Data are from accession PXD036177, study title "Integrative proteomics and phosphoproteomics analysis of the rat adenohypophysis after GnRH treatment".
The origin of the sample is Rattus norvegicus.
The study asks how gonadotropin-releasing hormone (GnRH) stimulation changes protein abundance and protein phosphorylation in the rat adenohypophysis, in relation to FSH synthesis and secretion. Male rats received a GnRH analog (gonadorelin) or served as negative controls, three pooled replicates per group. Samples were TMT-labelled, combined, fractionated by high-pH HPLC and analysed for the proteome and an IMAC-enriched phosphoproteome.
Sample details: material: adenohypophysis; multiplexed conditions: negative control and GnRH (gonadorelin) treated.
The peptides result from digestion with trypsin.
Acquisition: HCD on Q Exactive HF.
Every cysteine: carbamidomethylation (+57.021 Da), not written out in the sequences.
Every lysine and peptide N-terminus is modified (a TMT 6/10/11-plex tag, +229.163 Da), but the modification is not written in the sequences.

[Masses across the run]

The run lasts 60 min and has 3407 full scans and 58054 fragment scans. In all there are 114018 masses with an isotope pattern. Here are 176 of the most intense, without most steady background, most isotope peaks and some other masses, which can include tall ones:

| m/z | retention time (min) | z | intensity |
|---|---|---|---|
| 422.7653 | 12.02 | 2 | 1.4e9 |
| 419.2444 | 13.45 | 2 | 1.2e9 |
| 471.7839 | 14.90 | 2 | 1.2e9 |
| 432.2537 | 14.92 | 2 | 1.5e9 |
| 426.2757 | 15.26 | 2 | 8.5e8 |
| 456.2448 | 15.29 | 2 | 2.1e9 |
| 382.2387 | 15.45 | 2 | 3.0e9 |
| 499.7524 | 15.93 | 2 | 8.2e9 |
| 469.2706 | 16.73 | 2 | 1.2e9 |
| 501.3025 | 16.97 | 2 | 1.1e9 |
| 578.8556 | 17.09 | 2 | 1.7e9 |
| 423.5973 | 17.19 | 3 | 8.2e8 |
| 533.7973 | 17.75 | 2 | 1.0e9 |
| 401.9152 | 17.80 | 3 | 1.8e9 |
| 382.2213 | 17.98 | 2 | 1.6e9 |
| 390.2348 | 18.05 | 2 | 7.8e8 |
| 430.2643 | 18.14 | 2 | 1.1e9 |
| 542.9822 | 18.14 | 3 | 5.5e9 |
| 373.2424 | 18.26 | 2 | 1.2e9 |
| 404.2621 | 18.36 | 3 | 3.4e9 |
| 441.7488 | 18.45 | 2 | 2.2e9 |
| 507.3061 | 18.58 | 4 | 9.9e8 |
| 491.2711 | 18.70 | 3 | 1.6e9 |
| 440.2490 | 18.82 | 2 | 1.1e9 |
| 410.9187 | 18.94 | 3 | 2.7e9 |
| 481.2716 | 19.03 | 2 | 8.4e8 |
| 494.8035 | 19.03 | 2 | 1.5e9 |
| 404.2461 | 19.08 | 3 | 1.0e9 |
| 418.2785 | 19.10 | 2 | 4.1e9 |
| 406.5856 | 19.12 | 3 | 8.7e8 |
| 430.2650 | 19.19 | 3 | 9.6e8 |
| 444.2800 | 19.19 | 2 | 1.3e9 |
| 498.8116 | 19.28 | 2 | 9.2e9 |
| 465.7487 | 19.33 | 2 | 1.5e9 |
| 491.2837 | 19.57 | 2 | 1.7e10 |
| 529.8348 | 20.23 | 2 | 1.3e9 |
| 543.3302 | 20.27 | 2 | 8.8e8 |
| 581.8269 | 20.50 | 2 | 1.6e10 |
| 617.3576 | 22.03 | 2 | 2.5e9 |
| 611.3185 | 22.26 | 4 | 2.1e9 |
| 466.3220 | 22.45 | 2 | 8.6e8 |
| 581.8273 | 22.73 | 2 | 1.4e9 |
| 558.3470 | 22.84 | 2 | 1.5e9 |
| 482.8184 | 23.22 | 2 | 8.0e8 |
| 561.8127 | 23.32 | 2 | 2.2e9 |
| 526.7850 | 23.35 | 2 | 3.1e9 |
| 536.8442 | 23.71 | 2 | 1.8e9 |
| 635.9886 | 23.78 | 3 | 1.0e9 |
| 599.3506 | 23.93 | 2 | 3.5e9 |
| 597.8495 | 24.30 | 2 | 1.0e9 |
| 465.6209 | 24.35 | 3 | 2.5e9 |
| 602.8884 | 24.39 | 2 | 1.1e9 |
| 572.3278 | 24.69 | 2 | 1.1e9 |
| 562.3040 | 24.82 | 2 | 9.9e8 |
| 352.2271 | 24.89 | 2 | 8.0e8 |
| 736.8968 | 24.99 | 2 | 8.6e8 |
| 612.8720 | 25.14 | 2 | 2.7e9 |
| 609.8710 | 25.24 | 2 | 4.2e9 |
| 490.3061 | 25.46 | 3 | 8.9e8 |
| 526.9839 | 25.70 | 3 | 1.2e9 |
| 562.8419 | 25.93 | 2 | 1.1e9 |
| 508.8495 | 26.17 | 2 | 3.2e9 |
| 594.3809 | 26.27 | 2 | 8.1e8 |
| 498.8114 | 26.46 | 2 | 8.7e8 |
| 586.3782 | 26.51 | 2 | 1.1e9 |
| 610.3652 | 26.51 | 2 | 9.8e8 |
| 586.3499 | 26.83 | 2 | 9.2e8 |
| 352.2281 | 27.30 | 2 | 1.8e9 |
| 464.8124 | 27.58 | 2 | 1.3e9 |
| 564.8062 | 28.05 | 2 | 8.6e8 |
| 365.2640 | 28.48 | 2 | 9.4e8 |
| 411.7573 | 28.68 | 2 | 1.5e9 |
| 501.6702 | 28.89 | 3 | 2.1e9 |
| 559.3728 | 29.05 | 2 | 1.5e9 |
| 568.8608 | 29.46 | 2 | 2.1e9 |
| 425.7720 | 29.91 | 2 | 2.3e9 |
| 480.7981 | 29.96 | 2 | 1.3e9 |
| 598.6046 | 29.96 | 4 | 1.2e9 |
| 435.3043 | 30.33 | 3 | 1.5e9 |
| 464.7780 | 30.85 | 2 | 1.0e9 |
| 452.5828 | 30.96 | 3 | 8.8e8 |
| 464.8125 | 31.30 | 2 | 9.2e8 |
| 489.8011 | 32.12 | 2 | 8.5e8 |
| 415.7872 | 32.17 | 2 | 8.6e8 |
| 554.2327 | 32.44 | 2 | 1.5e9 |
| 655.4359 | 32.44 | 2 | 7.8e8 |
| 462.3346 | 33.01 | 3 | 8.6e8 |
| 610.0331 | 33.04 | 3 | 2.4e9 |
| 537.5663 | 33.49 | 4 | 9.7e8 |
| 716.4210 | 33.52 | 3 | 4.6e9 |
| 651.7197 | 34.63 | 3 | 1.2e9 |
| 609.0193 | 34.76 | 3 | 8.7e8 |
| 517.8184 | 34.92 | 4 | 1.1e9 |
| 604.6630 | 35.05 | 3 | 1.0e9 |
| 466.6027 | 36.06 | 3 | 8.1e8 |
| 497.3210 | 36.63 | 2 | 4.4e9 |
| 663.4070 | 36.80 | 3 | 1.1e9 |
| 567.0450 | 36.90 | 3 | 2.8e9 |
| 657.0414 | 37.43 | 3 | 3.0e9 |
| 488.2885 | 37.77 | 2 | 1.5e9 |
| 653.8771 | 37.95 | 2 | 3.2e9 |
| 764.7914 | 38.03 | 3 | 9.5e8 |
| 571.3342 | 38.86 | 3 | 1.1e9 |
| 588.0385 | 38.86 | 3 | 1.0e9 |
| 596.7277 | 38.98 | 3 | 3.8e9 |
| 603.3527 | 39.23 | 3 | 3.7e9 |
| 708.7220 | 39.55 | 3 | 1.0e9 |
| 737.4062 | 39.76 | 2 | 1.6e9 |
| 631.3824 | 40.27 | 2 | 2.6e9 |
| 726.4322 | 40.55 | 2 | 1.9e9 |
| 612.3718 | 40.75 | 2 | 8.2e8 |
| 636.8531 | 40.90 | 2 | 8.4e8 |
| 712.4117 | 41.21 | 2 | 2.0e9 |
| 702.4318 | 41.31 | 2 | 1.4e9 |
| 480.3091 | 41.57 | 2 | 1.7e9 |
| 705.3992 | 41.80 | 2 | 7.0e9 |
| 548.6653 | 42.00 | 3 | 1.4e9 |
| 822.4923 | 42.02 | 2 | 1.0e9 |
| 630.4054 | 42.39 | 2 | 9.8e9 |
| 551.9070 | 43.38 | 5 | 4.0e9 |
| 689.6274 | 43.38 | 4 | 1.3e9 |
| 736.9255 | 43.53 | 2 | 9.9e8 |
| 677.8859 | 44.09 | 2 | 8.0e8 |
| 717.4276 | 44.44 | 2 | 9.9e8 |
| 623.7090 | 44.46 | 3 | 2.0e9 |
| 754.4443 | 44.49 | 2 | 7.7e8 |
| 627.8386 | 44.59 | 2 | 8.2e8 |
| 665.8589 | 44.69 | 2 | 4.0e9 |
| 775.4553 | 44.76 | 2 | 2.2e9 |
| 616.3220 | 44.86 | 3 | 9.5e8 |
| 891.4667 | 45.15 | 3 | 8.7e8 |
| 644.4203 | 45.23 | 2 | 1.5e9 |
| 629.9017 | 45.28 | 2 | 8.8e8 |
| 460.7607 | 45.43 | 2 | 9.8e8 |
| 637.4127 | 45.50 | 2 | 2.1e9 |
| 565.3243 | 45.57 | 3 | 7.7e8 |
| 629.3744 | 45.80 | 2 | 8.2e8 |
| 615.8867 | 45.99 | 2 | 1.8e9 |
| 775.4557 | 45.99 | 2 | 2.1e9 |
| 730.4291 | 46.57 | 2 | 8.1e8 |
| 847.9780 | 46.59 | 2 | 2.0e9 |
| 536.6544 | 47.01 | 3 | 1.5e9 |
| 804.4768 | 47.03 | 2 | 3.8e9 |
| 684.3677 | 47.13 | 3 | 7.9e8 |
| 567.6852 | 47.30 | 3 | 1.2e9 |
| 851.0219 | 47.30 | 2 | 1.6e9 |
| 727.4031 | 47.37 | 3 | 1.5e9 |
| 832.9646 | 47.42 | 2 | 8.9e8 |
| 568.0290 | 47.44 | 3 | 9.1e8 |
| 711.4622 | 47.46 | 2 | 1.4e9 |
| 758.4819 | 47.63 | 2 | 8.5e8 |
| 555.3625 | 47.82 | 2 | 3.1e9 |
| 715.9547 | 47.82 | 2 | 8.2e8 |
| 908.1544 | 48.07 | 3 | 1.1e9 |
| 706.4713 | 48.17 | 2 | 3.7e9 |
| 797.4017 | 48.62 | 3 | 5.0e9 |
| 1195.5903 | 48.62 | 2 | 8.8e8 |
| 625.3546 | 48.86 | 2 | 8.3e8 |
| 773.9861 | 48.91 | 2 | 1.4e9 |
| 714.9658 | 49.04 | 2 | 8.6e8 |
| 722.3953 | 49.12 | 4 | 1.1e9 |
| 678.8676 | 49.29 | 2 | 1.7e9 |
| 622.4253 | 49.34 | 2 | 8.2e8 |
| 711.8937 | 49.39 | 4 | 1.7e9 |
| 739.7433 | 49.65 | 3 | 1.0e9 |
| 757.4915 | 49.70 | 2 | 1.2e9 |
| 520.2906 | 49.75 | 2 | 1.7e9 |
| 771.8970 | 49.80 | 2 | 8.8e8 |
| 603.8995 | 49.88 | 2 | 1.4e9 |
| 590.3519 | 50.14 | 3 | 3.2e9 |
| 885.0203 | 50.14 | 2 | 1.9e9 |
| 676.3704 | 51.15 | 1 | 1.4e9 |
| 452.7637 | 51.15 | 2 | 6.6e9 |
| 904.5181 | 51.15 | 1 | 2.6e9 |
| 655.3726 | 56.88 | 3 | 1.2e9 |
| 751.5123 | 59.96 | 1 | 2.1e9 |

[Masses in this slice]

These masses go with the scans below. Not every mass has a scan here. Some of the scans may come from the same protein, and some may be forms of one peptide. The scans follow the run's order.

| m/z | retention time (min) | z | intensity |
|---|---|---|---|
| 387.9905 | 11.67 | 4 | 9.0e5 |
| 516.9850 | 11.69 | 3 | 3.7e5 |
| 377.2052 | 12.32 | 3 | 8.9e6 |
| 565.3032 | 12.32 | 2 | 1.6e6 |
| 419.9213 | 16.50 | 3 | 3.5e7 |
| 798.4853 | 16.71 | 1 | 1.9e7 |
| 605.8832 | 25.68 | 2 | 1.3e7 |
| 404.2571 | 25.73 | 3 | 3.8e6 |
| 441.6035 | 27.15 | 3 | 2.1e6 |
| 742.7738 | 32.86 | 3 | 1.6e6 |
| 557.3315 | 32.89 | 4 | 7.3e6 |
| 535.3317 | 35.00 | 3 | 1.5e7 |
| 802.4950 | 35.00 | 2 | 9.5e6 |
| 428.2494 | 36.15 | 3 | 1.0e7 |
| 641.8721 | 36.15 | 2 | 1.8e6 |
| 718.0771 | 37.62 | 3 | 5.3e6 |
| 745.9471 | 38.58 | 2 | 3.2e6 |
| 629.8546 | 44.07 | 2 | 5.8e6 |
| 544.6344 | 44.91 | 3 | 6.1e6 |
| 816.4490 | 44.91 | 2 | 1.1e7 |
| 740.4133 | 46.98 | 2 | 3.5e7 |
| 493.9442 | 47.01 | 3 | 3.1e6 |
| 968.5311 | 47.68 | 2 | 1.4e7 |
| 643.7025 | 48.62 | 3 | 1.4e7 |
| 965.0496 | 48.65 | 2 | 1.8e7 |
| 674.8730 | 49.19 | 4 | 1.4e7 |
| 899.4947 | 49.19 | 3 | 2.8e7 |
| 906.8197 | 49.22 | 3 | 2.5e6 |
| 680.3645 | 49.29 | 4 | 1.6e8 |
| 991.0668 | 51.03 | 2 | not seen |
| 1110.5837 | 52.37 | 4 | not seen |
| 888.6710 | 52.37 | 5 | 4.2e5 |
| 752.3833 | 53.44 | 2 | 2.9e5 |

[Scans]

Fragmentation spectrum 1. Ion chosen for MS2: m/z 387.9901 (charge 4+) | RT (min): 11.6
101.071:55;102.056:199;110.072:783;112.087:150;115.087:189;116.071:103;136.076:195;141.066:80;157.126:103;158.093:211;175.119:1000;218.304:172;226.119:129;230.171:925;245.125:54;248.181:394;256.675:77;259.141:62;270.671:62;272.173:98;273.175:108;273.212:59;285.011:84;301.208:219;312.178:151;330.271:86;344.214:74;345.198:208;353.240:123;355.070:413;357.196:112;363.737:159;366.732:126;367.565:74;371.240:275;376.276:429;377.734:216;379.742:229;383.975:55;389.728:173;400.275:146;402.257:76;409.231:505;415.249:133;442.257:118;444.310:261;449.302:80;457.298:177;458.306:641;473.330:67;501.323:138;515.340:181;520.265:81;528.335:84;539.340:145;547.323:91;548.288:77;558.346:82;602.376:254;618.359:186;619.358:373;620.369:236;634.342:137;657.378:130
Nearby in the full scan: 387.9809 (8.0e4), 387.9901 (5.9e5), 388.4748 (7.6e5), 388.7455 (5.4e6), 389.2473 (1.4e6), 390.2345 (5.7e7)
Shortlist:
1. AVGTKPQPHR: 99%
Fragment matches: 175.119 [y_1]; 230.171 [whole tag]; 110.072 [H immonium]; 458.306 [b_5^2+]; 409.231 [y_3]; 301.208 [b_1]; 158.093 [y_1-NH3]; 457.298 [b_3]; 312.178 [y_2]; 112.087 [R-NH3 immonium]; 400.275 [b_2]; 634.342 [y_5]; 558.346 [b_4]; 520.265 [y_4-NH3]; 449.302 [b_5-H2O^2+]; 273.212 [a_1]; 101.071 [Q immonium]

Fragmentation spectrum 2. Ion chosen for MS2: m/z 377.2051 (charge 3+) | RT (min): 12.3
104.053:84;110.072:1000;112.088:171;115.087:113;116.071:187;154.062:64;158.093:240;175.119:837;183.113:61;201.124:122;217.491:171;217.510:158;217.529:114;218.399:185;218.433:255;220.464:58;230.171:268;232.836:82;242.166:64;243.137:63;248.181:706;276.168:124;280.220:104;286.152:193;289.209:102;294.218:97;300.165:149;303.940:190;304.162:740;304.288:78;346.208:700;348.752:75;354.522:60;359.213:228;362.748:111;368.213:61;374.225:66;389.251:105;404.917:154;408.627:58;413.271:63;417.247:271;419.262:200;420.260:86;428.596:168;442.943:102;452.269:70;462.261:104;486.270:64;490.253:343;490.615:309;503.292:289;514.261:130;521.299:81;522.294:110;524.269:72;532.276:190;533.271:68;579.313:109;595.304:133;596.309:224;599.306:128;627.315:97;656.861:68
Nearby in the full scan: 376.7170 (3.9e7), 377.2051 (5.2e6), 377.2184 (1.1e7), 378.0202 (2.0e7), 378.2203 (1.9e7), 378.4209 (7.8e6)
Shortlist:
1. EMHNLTR: 98%
Fragment matches: 110.072 [H immonium]; 175.119 [y_1]; 490.253 [b_2]; 503.292 [y_4]; 230.171 [whole tag]; 158.093 [y_1-NH3]; 359.213 [b_1]; 112.088 [R-NH3 immonium]; 276.168 [y_2]; 389.251 [y_3]; 462.261 [a_2]; 627.315 [b_3]; 104.053 [M immonium]; 486.270 [y_4-NH3]

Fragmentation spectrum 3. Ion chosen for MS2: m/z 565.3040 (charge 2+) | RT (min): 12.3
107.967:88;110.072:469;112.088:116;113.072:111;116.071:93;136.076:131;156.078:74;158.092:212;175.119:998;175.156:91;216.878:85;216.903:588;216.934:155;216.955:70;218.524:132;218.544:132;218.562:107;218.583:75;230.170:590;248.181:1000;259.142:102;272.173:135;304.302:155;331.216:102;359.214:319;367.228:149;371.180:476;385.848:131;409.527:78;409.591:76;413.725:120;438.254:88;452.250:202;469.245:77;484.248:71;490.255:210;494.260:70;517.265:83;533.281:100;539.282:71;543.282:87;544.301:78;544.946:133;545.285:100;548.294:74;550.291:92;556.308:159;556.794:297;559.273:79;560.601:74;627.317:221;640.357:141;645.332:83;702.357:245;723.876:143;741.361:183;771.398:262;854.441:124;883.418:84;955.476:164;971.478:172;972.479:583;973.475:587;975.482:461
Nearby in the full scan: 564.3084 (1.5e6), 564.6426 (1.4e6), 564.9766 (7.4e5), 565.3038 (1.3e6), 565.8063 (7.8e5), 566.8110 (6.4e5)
Same neutral mass as scan 2, in a different charge state and at about the same time. The peaks in common include that scan's b_1, b_2, b_3 and y_1.
Shortlist:
1. EMHNLTR: 99%
Fragment matches: 175.119 [y_1]; 230.170 [whole tag]; 371.180 [b_4^2+]; 110.072 [H immonium]; 359.214 [b_1]; 556.794 [prec-NH3^2+]; 771.398 [y_6]; 627.317 [b_3]; 158.092 [y_1-NH3]; 490.255 [b_2]; 741.361 [b_4]; 955.476 [b_6]; 556.308 [prec-H2O^2+]; 640.357 [y_5]; 854.441 [b_5]; 112.088 [R-NH3 immonium]; 259.142 [y_2-NH3]; 331.216 [a_1]; 469.245 [b_6-H2O^2+]

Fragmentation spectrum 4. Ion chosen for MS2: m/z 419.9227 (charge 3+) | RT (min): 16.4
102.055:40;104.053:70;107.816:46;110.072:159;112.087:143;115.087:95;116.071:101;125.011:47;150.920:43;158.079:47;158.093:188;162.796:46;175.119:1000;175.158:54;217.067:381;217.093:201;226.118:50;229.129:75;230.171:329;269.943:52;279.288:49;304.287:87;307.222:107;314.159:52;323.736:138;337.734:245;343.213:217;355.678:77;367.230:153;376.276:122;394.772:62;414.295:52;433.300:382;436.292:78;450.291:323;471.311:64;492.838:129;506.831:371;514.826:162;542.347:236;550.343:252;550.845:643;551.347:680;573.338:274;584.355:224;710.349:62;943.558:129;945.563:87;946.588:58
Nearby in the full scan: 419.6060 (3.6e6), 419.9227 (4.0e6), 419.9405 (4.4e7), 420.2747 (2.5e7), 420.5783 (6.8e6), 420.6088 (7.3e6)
Shortlist: unidentified

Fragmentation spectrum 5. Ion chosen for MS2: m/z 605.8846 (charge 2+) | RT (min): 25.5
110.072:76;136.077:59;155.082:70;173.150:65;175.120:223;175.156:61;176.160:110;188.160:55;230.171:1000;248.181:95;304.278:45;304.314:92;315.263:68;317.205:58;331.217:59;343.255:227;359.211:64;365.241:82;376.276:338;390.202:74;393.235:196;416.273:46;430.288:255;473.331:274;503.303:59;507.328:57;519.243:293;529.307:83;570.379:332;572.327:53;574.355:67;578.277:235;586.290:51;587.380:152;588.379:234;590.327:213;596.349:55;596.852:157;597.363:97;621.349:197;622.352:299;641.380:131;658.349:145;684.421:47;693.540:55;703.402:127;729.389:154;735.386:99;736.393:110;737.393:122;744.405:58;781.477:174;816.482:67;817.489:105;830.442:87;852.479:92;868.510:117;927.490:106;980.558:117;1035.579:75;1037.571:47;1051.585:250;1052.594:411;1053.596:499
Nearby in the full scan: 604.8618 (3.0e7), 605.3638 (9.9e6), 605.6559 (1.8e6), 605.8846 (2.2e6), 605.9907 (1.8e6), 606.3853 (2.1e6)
Shortlist:
1. LSPNPPK: 99%
Fragment matches: 230.171 [whole tag]; 376.276 [y_1]; 570.379 [y_3]; 473.331 [y_2]; 430.288 [b_2]; 343.255 [b_1]; 781.477 [y_5]; 641.380 [b_4]; 868.510 [y_6]; 817.489 [b_6-H2O]; 597.363 [prec-NH3^2+]; 315.263 [a_1]; 684.421 [y_4]

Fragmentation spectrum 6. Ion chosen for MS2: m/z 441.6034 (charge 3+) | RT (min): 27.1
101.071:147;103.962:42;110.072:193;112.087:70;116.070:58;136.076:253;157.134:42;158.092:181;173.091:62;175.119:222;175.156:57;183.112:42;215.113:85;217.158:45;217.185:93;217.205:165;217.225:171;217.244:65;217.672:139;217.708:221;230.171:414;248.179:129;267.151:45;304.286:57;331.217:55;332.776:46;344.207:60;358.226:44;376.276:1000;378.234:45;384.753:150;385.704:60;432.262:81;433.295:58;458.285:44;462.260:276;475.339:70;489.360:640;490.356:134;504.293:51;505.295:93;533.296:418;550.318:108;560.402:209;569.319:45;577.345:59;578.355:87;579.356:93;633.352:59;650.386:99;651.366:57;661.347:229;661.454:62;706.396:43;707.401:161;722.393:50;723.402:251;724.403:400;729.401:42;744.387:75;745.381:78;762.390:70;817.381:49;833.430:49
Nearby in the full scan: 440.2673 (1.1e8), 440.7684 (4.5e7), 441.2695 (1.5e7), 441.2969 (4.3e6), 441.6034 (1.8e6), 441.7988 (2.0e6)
Shortlist:
1. TMAQTAIK via the M+1 peak: 99%
Fragment matches: 376.276 [y_1]; 489.360 [y_2]; 533.296 [b_3]; 230.171 [whole tag]; 462.260 [b_2]; 661.347 [b_4]; 560.402 [y_3]; 101.071 [Q immonium]; 505.295 [a_3]; 745.381 [b_5-NH3]; 744.387 [b_5-H2O]; 762.390 [b_5]; 661.454 [y_4]; 331.217 [b_1]; 833.430 [b_6]

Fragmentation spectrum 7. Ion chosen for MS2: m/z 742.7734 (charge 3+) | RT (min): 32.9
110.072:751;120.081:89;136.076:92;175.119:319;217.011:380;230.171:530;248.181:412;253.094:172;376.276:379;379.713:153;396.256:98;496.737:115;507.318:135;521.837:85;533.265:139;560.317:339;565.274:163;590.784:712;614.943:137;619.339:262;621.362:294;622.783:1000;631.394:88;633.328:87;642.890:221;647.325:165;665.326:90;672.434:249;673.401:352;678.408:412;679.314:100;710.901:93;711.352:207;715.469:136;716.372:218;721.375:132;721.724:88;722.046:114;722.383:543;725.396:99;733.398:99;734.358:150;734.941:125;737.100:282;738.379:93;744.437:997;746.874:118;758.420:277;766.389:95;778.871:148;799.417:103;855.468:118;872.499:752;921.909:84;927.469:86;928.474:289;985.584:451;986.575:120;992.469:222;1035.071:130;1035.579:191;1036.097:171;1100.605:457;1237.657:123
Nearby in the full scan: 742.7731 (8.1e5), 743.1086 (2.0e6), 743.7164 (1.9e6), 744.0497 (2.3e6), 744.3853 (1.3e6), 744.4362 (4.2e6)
Shortlist:
1. KAALEAQNALHNMK: 99%
Fragment matches: 110.072 [H immonium]; 230.171 [whole tag]; 678.408 [b_9^2+]; 376.276 [y_1]; 621.362 [y_3]; 737.100 [prec-NH3^3+]; 758.420 [y_4]; 642.890 [b_8^2+]; 379.713 [y_4^2+]; 507.318 [y_2]; 521.837 [b_6^2+]
Likely interfering peptide: M[+15.9949]HTTFEHDIQALGTQVR, charge 3, m/z 743.72; its peaks: 175.119 [y_1]; 560.317 [y_5]; 673.401 [y_6]; 744.437 [y_7]; 872.499 [y_8]; 985.584 [y_9]; 992.469 [b_6]; 1100.605 [y_10]

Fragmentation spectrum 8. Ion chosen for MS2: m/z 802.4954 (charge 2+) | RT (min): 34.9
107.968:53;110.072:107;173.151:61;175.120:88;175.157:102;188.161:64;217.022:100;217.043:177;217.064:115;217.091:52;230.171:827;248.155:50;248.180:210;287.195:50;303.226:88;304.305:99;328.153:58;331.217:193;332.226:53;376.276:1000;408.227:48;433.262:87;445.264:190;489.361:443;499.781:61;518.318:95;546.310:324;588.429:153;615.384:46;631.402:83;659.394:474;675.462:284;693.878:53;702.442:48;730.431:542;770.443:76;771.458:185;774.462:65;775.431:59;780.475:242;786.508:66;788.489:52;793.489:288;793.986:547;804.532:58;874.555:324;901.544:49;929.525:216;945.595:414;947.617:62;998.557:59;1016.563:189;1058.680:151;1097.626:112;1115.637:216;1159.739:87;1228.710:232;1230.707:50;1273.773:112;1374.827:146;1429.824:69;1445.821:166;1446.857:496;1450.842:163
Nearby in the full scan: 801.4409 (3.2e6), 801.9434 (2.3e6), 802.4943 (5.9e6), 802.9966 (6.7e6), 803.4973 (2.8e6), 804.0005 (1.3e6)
Shortlist:
1. TNTLAAQSVIK: 99%
Fragment matches: 376.276 [y_1]; 230.171 [whole tag]; 793.986 [prec-NH3^2+]; 730.431 [b_5]; 659.394 [b_4]; 489.361 [y_2]; 945.595 [y_7]; 874.555 [y_6]; 546.310 [b_3]; 793.489 [prec-H2O^2+]; 675.462 [y_4]; 1228.710 [b_10]; 929.525 [b_7]; 1115.637 [b_9]; 331.217 [b_1]; 445.264 [b_2]; 1016.563 [b_8]; 588.429 [y_3]; 1058.680 [y_8]; 1273.773 [y_10]; 1097.626 [b_9-H2O]; 518.318 [a_3]; 303.226 [a_1]; 1159.739 [y_9]; 631.402 [a_4]; 998.557 [b_8-H2O]

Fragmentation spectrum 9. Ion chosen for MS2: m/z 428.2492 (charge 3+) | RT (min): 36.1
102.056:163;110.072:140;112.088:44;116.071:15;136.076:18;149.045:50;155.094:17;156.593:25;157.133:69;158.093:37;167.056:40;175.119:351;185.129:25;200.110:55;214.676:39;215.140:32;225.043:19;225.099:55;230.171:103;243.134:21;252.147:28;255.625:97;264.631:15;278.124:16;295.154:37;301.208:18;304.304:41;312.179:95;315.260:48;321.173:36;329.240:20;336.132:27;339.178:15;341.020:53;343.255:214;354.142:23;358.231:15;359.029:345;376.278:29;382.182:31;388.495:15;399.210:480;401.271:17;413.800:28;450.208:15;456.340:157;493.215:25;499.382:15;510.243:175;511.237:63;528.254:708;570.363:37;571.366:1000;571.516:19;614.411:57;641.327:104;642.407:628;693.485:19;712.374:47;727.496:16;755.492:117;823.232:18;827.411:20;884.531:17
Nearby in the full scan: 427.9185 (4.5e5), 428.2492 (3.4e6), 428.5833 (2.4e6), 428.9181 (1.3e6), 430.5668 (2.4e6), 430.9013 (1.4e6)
Shortlist:
1. LIDALESHR: 99%
Fragment matches: 571.366 [b_3]; 528.254 [y_4]; 642.407 [b_4]; 399.210 [y_3]; 175.119 [y_1]; 343.255 [b_1]; 510.243 [y_4-H2O]; 102.056 [E immonium]; 456.340 [b_2]; 110.072 [H immonium]; 755.492 [b_5]; 230.171 [whole tag]; 255.625 [y_4-H2O^2+]; 312.179 [y_2]; 157.133 [internal AL-CO]; 614.411 [a_4]; 225.099 [internal SH]; 200.110 [y_3^2+]; 315.260 [a_1]; 712.374 [y_6]; 112.088 [R-NH3 immonium]; 295.154 [y_2-NH3]; 158.093 [y_1-NH3]; 321.173 [y_5^2+]; 215.140 [internal LE-CO]; 382.182 [y_3-NH3]; 336.132 [internal ESH-H2O]; 185.129 [internal AL]; 156.593 [y_2^2+]; 354.142 [internal ESH]; 243.134 [internal LE]; 827.411 [y_7]; 884.531 [b_6]; 727.496 [a_5]; 264.631 [y_4^2+]

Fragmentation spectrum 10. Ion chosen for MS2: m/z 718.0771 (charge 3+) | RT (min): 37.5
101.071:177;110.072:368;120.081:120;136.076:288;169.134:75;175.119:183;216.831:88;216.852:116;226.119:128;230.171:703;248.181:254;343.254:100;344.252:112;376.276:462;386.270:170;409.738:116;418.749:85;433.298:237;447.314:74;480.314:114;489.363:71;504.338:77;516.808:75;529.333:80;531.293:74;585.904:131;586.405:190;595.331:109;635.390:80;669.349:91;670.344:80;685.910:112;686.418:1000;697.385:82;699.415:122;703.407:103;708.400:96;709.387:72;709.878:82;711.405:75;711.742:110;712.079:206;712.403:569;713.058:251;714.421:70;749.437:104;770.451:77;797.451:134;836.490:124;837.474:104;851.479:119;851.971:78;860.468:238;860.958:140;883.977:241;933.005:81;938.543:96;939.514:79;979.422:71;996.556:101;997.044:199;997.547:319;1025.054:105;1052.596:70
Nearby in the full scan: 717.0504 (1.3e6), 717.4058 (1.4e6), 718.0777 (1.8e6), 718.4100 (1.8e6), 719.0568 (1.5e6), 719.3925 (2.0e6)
Shortlist: none found

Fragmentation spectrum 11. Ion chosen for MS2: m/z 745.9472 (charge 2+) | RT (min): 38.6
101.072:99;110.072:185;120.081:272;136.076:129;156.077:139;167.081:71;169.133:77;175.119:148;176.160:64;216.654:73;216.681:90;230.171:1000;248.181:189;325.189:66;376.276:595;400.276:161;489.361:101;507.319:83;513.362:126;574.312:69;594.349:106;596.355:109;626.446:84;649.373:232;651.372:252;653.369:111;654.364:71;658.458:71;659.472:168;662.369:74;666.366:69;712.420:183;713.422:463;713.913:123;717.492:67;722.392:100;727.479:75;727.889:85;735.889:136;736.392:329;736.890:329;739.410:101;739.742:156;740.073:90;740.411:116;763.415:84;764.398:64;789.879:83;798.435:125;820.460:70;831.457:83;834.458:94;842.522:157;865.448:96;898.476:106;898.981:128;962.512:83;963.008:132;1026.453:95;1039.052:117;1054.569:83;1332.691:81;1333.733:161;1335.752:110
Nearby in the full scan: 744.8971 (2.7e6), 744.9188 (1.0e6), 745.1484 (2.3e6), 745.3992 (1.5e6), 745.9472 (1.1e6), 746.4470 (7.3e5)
Shortlist:
1. GILLTDGSEK: 99%
Fragment matches: 230.171 [whole tag]; 376.276 [y_1]; 649.373 [y_4]; 400.276 [b_2]; 842.522 [b_6]; 513.362 [b_3]; 865.448 [y_6]; 626.446 [b_4]; 764.398 [y_5]
Likely interfering peptide: TTSFAESCKPVQQPSAFGSMK, charge 4, m/z 744.65; its peaks: 507.319 [y_2]; 594.349 [y_3]; 651.372 [y_4]; 666.366 [b_4]; 798.435 [y_5]

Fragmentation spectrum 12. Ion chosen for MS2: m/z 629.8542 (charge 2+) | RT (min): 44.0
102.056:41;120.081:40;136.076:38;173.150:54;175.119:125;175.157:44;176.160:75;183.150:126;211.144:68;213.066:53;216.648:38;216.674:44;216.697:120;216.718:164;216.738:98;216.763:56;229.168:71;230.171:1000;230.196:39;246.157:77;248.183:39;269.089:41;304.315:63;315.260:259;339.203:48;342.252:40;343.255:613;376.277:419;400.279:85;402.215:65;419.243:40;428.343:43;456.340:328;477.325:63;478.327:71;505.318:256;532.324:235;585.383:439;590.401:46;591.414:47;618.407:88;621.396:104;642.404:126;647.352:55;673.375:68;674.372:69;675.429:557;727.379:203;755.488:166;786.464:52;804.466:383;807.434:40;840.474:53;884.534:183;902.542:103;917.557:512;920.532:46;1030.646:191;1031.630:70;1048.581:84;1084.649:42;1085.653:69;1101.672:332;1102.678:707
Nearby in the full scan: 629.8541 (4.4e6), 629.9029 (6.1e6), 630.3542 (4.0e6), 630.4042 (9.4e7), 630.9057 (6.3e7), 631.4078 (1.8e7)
Shortlist:
1. GLPDDIPFR: 70%
Fragment matches: 230.171 [whole tag]; 532.324 [y_4]; 727.379 [b_5]; 175.119 [y_1]; 400.279 [b_2]; 402.215 [y_3-NH3]; 647.352 [y_5]; 840.474 [b_6]; 120.081 [F immonium]; 419.243 [y_3]
Likely interfering peptide: LLEGIEK, charge 2, m/z 630.40; its peaks: 376.277 [y_1]; 456.340 [b_2]; 505.318 [y_2]; 585.383 [b_3]; 618.407 [y_3]; 642.404 [b_4]; 675.429 [y_4]; 755.488 [b_5]; 804.466 [y_5]; 884.534 [b_6]; 917.557 [y_6]

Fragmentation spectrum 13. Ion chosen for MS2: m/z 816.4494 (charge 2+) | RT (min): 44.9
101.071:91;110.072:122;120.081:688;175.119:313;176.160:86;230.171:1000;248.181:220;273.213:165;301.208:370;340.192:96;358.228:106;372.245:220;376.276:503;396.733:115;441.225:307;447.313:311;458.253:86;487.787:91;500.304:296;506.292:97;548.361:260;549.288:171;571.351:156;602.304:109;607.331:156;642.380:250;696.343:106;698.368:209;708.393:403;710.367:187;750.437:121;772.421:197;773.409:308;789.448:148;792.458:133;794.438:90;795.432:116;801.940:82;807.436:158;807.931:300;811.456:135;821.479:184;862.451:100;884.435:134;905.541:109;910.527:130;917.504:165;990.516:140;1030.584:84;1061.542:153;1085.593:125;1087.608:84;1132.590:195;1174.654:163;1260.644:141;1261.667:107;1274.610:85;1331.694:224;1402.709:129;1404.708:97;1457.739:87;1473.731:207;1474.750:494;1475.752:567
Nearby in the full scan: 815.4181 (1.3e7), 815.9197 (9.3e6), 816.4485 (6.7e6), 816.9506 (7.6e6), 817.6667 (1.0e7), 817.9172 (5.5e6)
Shortlist:
1. AAQAAFQLGSPWR: 99%
Fragment matches: 230.171 [whole tag]; 120.081 [F immonium]; 301.208 [b_1]; 175.119 [y_1]; 441.225 [y_3-NH3]; 807.931 [prec-NH3^2+]; 500.304 [b_3]; 642.380 [b_5]; 1331.694 [y_12]; 372.245 [b_2]; 698.368 [y_6-NH3]; 772.421 [b_6-NH3]; 1132.590 [y_10]; 917.504 [b_7]; 273.213 [a_1]; 1174.654 [b_10]; 807.436 [prec-H2O^2+]; 571.351 [b_4]; 1061.542 [y_9]; 789.448 [b_6]; 1260.644 [y_11]; 990.516 [y_8]; 602.304 [y_5]; 101.071 [Q immonium]; 458.253 [y_3]; 1030.584 [b_8]; 1087.608 [b_9]

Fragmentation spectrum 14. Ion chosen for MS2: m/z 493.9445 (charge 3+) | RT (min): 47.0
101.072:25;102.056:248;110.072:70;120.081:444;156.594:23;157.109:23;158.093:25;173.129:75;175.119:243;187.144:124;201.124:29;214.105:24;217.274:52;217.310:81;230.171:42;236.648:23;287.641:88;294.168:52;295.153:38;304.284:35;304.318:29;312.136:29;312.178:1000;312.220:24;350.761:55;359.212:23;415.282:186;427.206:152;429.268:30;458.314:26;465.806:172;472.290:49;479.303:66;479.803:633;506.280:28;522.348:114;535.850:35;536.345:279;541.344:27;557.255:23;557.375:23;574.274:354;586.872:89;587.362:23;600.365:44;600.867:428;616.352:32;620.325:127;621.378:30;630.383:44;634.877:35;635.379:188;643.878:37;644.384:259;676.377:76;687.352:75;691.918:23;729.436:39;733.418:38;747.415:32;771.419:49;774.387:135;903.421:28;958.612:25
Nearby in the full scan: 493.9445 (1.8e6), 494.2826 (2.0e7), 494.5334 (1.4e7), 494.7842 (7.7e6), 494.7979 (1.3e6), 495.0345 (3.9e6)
Shortlist:
1. EFNIAGFPTVR: 99%
Fragment matches: 120.081 [F immonium]; 102.056 [E immonium]; 175.119 [y_1]; 620.325 [b_3]; 676.377 [y_6]; 472.290 [y_4]; 230.171 [whole tag]; 747.415 [y_7]; 506.280 [b_2]; 158.093 [y_1-NH3]; 236.648 [y_4^2+]; 157.109 [y_1-H2O]; 359.212 [b_1]

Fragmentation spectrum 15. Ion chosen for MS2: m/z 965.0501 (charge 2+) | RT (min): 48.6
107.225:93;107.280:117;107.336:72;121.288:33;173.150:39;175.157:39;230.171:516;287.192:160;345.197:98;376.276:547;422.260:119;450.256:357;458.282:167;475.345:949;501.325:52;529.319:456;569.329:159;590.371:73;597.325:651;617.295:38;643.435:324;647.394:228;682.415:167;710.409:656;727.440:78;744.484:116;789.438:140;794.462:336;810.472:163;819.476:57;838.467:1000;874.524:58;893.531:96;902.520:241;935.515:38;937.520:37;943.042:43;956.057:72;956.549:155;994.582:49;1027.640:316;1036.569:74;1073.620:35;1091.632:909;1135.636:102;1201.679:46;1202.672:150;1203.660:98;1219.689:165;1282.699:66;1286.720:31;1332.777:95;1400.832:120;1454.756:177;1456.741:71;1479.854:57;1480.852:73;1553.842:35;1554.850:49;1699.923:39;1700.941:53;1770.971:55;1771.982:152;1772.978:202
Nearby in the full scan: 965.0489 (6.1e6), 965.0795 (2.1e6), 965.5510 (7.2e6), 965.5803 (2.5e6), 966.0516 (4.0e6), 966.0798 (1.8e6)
Shortlist:
1. GYFIQPTVFGDVK: 99%
Fragment matches: 838.467 [b_5]; 475.345 [y_2]; 1091.632 [y_8]; 710.409 [b_4]; 597.325 [b_3]; 376.276 [y_1]; 230.171 [whole tag]; 450.256 [b_2]; 794.462 [y_5]; 647.394 [y_4]; 1454.756 [b_11]; 682.415 [a_4]; 1219.689 [y_9]; 810.472 [a_5]; 287.192 [b_1]; 569.329 [a_3]; 1202.672 [y_9-NH3]; 422.260 [a_2]; 1135.636 [b_8]; 893.531 [y_6]; 1332.777 [y_10]; 1036.569 [b_7]; 1480.852 [y_11 13C]; 590.371 [y_3]; 1282.699 [b_9]; 1479.854 [y_11]; 994.582 [y_7]; 1201.679 [y_9-H2O]; 935.515 [b_6]; 617.295 [internal PTVFGD]; 1073.620 [y_8-H2O]
Likely interfering peptide: DLAPYLPSVTPGLK, charge 2, m/z 965.08; its peaks: 458.282 [b_2]; 529.319 [b_3]; 643.435 [y_4]; 744.484 [y_5]; 789.438 [b_5]; 902.520 [b_6]; 1027.640 [y_8]; 1286.720 [b_10]; 1400.832 [y_11]

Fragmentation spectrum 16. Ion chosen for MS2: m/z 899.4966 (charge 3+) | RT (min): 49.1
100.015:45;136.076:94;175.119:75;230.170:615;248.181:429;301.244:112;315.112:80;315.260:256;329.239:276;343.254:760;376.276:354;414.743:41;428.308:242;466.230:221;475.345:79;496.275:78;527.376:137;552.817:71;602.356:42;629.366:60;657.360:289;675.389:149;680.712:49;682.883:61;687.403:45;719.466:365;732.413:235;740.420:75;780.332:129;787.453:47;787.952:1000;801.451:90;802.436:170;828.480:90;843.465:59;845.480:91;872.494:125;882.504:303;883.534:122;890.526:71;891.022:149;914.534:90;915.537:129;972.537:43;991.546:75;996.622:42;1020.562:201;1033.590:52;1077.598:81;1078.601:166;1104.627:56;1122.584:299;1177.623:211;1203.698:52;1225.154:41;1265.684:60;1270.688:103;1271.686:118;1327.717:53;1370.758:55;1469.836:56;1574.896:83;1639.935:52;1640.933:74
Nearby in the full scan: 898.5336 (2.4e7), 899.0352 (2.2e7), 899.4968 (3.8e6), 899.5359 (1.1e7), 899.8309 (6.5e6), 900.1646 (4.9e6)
Shortlist:
1. GSVAGGAVYLVYDQELLGPSDK: 90%
Fragment matches: 230.170 [whole tag]; 376.276 [y_1]; 732.413 [y_5]; 675.389 [y_4]; 136.076 [Y immonium]; 828.480 [b_8]; 991.546 [b_9]; 1104.627 [b_10]; 1203.698 [b_11]; 414.743 [y_6-NH3^2+]
Likely interfering peptide: VVVCNLYPFVK, charge 2, m/z 898.53; its peaks: 428.308 [b_2]; 475.345 [y_2]; 527.376 [b_3]; 687.403 [b_4]; 719.466 [y_4]; 801.451 [b_5]; 914.534 [b_6]; 1077.598 [b_7]

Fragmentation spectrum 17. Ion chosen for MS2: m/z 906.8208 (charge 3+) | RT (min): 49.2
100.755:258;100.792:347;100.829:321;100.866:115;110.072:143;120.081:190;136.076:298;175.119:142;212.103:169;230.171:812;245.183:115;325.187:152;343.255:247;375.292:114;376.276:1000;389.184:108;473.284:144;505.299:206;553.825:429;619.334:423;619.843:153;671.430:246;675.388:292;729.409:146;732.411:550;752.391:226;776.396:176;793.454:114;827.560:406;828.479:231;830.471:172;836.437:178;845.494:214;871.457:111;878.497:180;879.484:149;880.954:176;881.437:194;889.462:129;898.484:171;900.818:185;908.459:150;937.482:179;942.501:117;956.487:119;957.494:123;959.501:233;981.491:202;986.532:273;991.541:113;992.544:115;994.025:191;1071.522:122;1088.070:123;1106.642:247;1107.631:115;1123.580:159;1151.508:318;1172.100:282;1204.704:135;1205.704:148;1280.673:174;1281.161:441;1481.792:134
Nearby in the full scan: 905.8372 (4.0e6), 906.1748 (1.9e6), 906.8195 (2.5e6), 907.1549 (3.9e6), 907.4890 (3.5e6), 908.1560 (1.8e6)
Shortlist: unassigned

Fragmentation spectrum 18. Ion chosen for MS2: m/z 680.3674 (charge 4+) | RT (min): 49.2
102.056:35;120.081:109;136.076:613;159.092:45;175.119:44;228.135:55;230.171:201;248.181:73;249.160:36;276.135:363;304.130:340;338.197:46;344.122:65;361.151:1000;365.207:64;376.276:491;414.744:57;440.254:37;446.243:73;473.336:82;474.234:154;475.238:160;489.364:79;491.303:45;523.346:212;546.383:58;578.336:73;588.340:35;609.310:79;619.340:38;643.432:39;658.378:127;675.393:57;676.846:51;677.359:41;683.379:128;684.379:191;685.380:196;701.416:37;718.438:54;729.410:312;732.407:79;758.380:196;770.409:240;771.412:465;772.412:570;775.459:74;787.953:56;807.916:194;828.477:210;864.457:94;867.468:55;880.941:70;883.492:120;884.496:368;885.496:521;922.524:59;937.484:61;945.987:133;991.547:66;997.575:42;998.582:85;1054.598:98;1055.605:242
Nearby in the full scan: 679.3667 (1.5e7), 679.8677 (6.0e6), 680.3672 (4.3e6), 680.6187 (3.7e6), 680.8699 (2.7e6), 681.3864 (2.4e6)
Relative to scan 16, this peptide measures about 21.97 Da heavier. Shared peaks include that scan's b_8, b_9, y_1, y_4 and y_5.
Shortlist:
1. GSVAGGAVYLVYDQELLGPSDK + a sodium ion in place of a proton (+21.982 Da) (site open): 90%
Fragment matches: 136.076 [Y immonium]; 376.276 [y_1]; 729.410 [b_7]; 828.477 [b_8]; 230.171 [whole tag]; 758.380 [y_11^2+]; 807.916 [y_12^2+]; 945.987 [y_14^2+]; 658.378 [b_6]; 864.457 [y_13^2+]; 732.407 [y_5]; 578.336 [y_3]; 991.547 [b_9]; 937.484 [y_14-NH3^2+]; 675.393 [y_4]; 414.744 [y_6-NH3^2+]; 228.135 [internal VAG]; 676.846 [y_10^2+]; 338.197 [y_4^2+]; 491.303 [y_2]; 619.340 [y_9^2+]; 701.416 [a_7]

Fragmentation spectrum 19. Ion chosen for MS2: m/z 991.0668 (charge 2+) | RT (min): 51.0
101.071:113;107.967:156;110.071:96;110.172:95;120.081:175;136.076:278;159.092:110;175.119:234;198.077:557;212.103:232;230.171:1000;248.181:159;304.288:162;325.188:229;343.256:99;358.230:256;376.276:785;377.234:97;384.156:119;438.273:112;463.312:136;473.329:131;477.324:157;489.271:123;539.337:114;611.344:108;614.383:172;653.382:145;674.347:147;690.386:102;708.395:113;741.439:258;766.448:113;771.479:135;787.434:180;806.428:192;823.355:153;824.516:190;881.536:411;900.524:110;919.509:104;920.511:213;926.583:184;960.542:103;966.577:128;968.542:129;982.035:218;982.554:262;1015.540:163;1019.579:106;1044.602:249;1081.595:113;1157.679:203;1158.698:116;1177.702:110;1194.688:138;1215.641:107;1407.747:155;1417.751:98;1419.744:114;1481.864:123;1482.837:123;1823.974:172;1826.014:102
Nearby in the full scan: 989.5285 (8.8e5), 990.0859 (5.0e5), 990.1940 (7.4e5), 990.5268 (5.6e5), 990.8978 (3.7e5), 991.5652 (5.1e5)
Shortlist:
1. QMNAIIDTVINYK: 99%
Fragment matches: 230.171 [whole tag]; 376.276 [y_1]; 136.076 [Y immonium]; 982.554 [prec-NH3^2+]; 358.230 [b_1]; 787.434 [b_5]; 1015.540 [b_7]; 674.347 [b_4]; 653.382 [y_3]; 1194.688 [y_8]; 966.577 [y_6]; 489.271 [b_2]; 539.337 [y_2]; 101.071 [Q immonium]; 1081.595 [y_7]; 900.524 [b_6]; 1215.641 [b_9]

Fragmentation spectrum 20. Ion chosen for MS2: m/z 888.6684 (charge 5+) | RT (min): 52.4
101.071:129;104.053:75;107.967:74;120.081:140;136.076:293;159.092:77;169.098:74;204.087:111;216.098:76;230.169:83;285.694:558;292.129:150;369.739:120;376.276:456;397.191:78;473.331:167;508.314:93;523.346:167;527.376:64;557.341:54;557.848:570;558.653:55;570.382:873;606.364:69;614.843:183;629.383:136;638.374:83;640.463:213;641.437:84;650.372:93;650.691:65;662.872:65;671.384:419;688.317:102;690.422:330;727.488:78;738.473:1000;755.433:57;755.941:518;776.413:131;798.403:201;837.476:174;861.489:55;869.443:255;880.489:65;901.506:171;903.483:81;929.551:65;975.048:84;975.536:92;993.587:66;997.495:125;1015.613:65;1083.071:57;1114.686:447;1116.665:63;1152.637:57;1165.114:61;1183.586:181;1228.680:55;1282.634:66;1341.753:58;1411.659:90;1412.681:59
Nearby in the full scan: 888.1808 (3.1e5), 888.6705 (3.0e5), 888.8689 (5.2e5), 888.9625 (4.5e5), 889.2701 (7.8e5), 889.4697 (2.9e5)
Shortlist:
1. KAEEVVPPAMYQFSQYVCQQTGLEMSQLPAPPK: 90%
Fragment matches: 738.473 [y_5]; 570.382 [y_3]; 557.848 [b_6^2+]; 285.694 [y_3^2+]; 755.941 [b_10^2+]; 376.276 [y_1]; 1114.686 [b_6]; 690.422 [b_9^2+]; 136.076 [Y immonium]; 640.463 [b_2-H2O]; 837.476 [b_11^2+]; 901.506 [b_12^2+]; 473.331 [y_2]; 292.129 [internal YQ]; 120.081 [F immonium]; 101.071 [Q immonium]; 369.739 [y_5^2+]; 688.317 [internal PPAMYQ]; 508.314 [b_5^2+]; 641.437 [b_2-NH3]; 975.048 [b_13^2+]; 230.169 [whole tag]; 397.191 [internal PPAM]; 216.098 [internal SQ]; 104.053 [M immonium]; 169.098 [internal PA]; 606.364 [b_7^2+]; 1015.613 [b_5]

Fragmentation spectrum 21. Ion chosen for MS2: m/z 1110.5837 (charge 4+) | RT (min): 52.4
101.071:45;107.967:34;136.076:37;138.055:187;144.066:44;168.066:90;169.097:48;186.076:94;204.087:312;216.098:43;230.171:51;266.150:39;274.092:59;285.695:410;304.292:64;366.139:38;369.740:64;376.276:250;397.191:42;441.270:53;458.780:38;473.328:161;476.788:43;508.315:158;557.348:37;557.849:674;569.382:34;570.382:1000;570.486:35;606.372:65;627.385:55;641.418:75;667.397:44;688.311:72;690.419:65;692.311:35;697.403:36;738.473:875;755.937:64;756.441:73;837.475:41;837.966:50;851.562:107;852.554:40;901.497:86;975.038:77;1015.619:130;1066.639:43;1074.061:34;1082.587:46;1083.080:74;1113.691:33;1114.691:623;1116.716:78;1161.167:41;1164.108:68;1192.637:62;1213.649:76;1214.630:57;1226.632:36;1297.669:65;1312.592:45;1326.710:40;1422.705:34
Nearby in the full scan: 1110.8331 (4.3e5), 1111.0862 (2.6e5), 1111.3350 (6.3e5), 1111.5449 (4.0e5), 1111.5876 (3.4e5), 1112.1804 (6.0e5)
Same neutral mass as scan 20, at another charge and at about the same time. Recurring here: scan 20's b_12^2+, b_13^2+, y_1, y_2, y_3, y_3^2+, y_5 and y_5^2+.
Shortlist:
1. KAEEVVPPAMYQFSQYVCQQTGLEMSQLPAPPK: 99%
Fragment matches: 570.382 [y_3]; 738.473 [y_5]; 557.849 [b_6^2+]; 1114.691 [b_6]; 285.695 [y_3^2+]; 376.276 [y_1]; 473.328 [y_2]; 508.315 [b_5^2+]; 1015.619 [b_5]; 851.562 [y_6]; 901.497 [b_12^2+]; 975.038 [b_13^2+]; 1213.649 [b_17^2+]; 641.418 [y_4]; 1083.080 [b_15^2+ 13C]; 756.441 [b_10^2+ 13C]; 688.311 [internal PPAMYQ]; 1164.108 [b_16^2+]; 690.419 [b_9^2+]; 606.372 [b_7^2+]; 755.937 [b_10^2+]; 369.740 [y_5^2+]; 230.171 [whole tag]; 169.097 [internal PA]; 1082.587 [b_15^2+]; 101.071 [Q immonium]; 216.098 [internal SQ]; 1066.639 [y_8]; 397.191 [internal PPAM]; 837.475 [b_11^2+]; 266.150 [internal PPA]; 458.780 [b_4^2+]; 136.076 [Y immonium]; 1074.061 [b_15-NH3^2+]

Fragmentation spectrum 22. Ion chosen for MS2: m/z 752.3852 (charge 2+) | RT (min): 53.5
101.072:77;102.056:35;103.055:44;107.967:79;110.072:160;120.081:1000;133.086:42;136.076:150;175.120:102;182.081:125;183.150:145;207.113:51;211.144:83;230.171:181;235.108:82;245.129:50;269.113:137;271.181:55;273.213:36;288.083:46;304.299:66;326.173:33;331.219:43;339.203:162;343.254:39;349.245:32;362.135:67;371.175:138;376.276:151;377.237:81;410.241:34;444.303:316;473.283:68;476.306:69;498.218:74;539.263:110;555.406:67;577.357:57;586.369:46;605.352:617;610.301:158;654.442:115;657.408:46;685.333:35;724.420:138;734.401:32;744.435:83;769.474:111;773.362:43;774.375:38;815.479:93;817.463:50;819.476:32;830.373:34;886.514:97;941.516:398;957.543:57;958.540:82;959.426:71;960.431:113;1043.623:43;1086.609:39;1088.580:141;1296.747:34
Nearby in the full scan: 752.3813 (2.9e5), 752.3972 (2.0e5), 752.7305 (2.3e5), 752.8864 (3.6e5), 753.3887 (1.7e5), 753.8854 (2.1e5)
Shortlist:
1. TIPIDGDFFSY: 99%
Fragment matches: 120.081 [F immonium]; 941.516 [b_7]; 444.303 [b_2]; 230.171 [whole tag]; 136.076 [Y immonium]; 1088.580 [b_8]; 269.113 [y_2]; 182.081 [y_1]; 654.442 [b_4]; 769.474 [b_5]; 498.218 [internal PIDGD]; 288.083 [internal DGD]; 331.219 [b_1]; 326.173 [internal PID]

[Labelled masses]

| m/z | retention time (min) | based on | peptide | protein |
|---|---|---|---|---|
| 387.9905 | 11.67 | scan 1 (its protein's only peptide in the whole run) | AVGTKPQPHR | Rpap2 (rests on one peptide) |
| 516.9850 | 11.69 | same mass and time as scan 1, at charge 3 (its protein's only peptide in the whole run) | AVGTKPQPHR | Rpap2 (rests on one peptide) |
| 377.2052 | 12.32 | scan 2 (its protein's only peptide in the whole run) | EMHNLTR | Riok3 (rests on one peptide) |
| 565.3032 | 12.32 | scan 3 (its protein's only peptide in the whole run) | EMHNLTR | Riok3 (rests on one peptide) |
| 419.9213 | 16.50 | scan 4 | unassigned | - |
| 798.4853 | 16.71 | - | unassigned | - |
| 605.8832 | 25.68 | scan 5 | LSPNPPK | Smarca2 |
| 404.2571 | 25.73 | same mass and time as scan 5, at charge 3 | LSPNPPK | Smarca2 |
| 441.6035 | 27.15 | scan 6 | TMAQTAIK via the M+1 peak | Celf1 |
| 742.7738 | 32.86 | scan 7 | KAALEAQNALHNMK | Celf1 |
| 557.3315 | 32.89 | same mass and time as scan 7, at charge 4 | KAALEAQNALHNMK | Celf1 |
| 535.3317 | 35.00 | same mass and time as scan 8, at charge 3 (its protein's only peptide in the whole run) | TNTLAAQSVIK | Use1 (rests on one peptide) |
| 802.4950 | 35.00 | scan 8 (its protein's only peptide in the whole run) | TNTLAAQSVIK | Use1 (rests on one peptide) |
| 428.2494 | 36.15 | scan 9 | LIDALESHR | Qsox1 |
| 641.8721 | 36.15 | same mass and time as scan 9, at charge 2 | LIDALESHR | Qsox1 |
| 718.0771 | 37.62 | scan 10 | unassigned | - |
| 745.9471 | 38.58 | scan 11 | GILLTDGSEK | Smarca2 |
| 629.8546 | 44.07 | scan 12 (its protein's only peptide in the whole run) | GLPDDIPFR (uncertain) | Gtf2ird1, if the peptide is right (rests on one peptide) |
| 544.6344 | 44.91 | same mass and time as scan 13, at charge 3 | AAQAAFQLGSPWR | Aldh2 |
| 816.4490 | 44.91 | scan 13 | AAQAAFQLGSPWR | Aldh2 |
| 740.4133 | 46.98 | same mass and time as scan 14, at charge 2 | EFNIAGFPTVR | Qsox1 |
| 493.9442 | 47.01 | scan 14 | EFNIAGFPTVR | Qsox1 |
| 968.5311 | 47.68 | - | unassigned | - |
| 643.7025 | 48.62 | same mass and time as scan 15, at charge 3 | GYFIQPTVFGDVK | Aldh2 |
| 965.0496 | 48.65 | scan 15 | GYFIQPTVFGDVK | Aldh2 |
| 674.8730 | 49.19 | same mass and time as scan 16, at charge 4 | GSVAGGAVYLVYDQELLGPSDK | Micos13 |
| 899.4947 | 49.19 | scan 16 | GSVAGGAVYLVYDQELLGPSDK | Micos13 |
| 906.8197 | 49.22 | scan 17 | unassigned | - |
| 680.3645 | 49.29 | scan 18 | GSVAGGAVYLVYDQELLGPSDK with a sodium ion in place of a proton (+21.982 Da); the site is not settled | Micos13 |
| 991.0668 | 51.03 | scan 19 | QMNAIIDTVINYK | Smarca2 |
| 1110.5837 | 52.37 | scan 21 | KAEEVVPPAMYQFSQYVCQQTGLEMSQLPAPPK | Micos13 |
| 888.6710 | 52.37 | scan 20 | KAEEVVPPAMYQFSQYVCQQTGLEMSQLPAPPK | Micos13 |
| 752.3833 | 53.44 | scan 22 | TIPIDGDFFSY | Aldh2 |

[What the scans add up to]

- Scans 5, 11 and 19: 3 peptides of SWI/SNF-related matrix-associated actin-dependent regulator of chromatin a2 (Smarca2, Q6DUH4). These scans cover residues 992-1001, 1383-1389 and 1393-1405 of its 1597 residues.
- Scans 6 and 7: 2 peptides of CUGBP Elav-like family member 1 (Celf1, Q4QQT3). These scans cover residues 70-83 and 159-166 of its 487 residues.
- Scans 9 and 14: 2 peptides of Sulfhydryl oxidase 1 (Qsox1, Q6IUU3). These scans cover residues 115-125 and 153-161 of its 750 residues.
- Scans 13, 15 and 22: 3 peptides of Aldehyde dehydrogenase, mitochondrial (Aldh2, P11884). These scans cover residues 84-96, 162-172 and 397-409 of its 519 residues.
- Scans 16, 18, 20 and 21: 2 peptides of MICOS complex subunit MIC13 (Micos13, M0R719). These scans cover residues 15-36 and 43-75 of its 119 residues.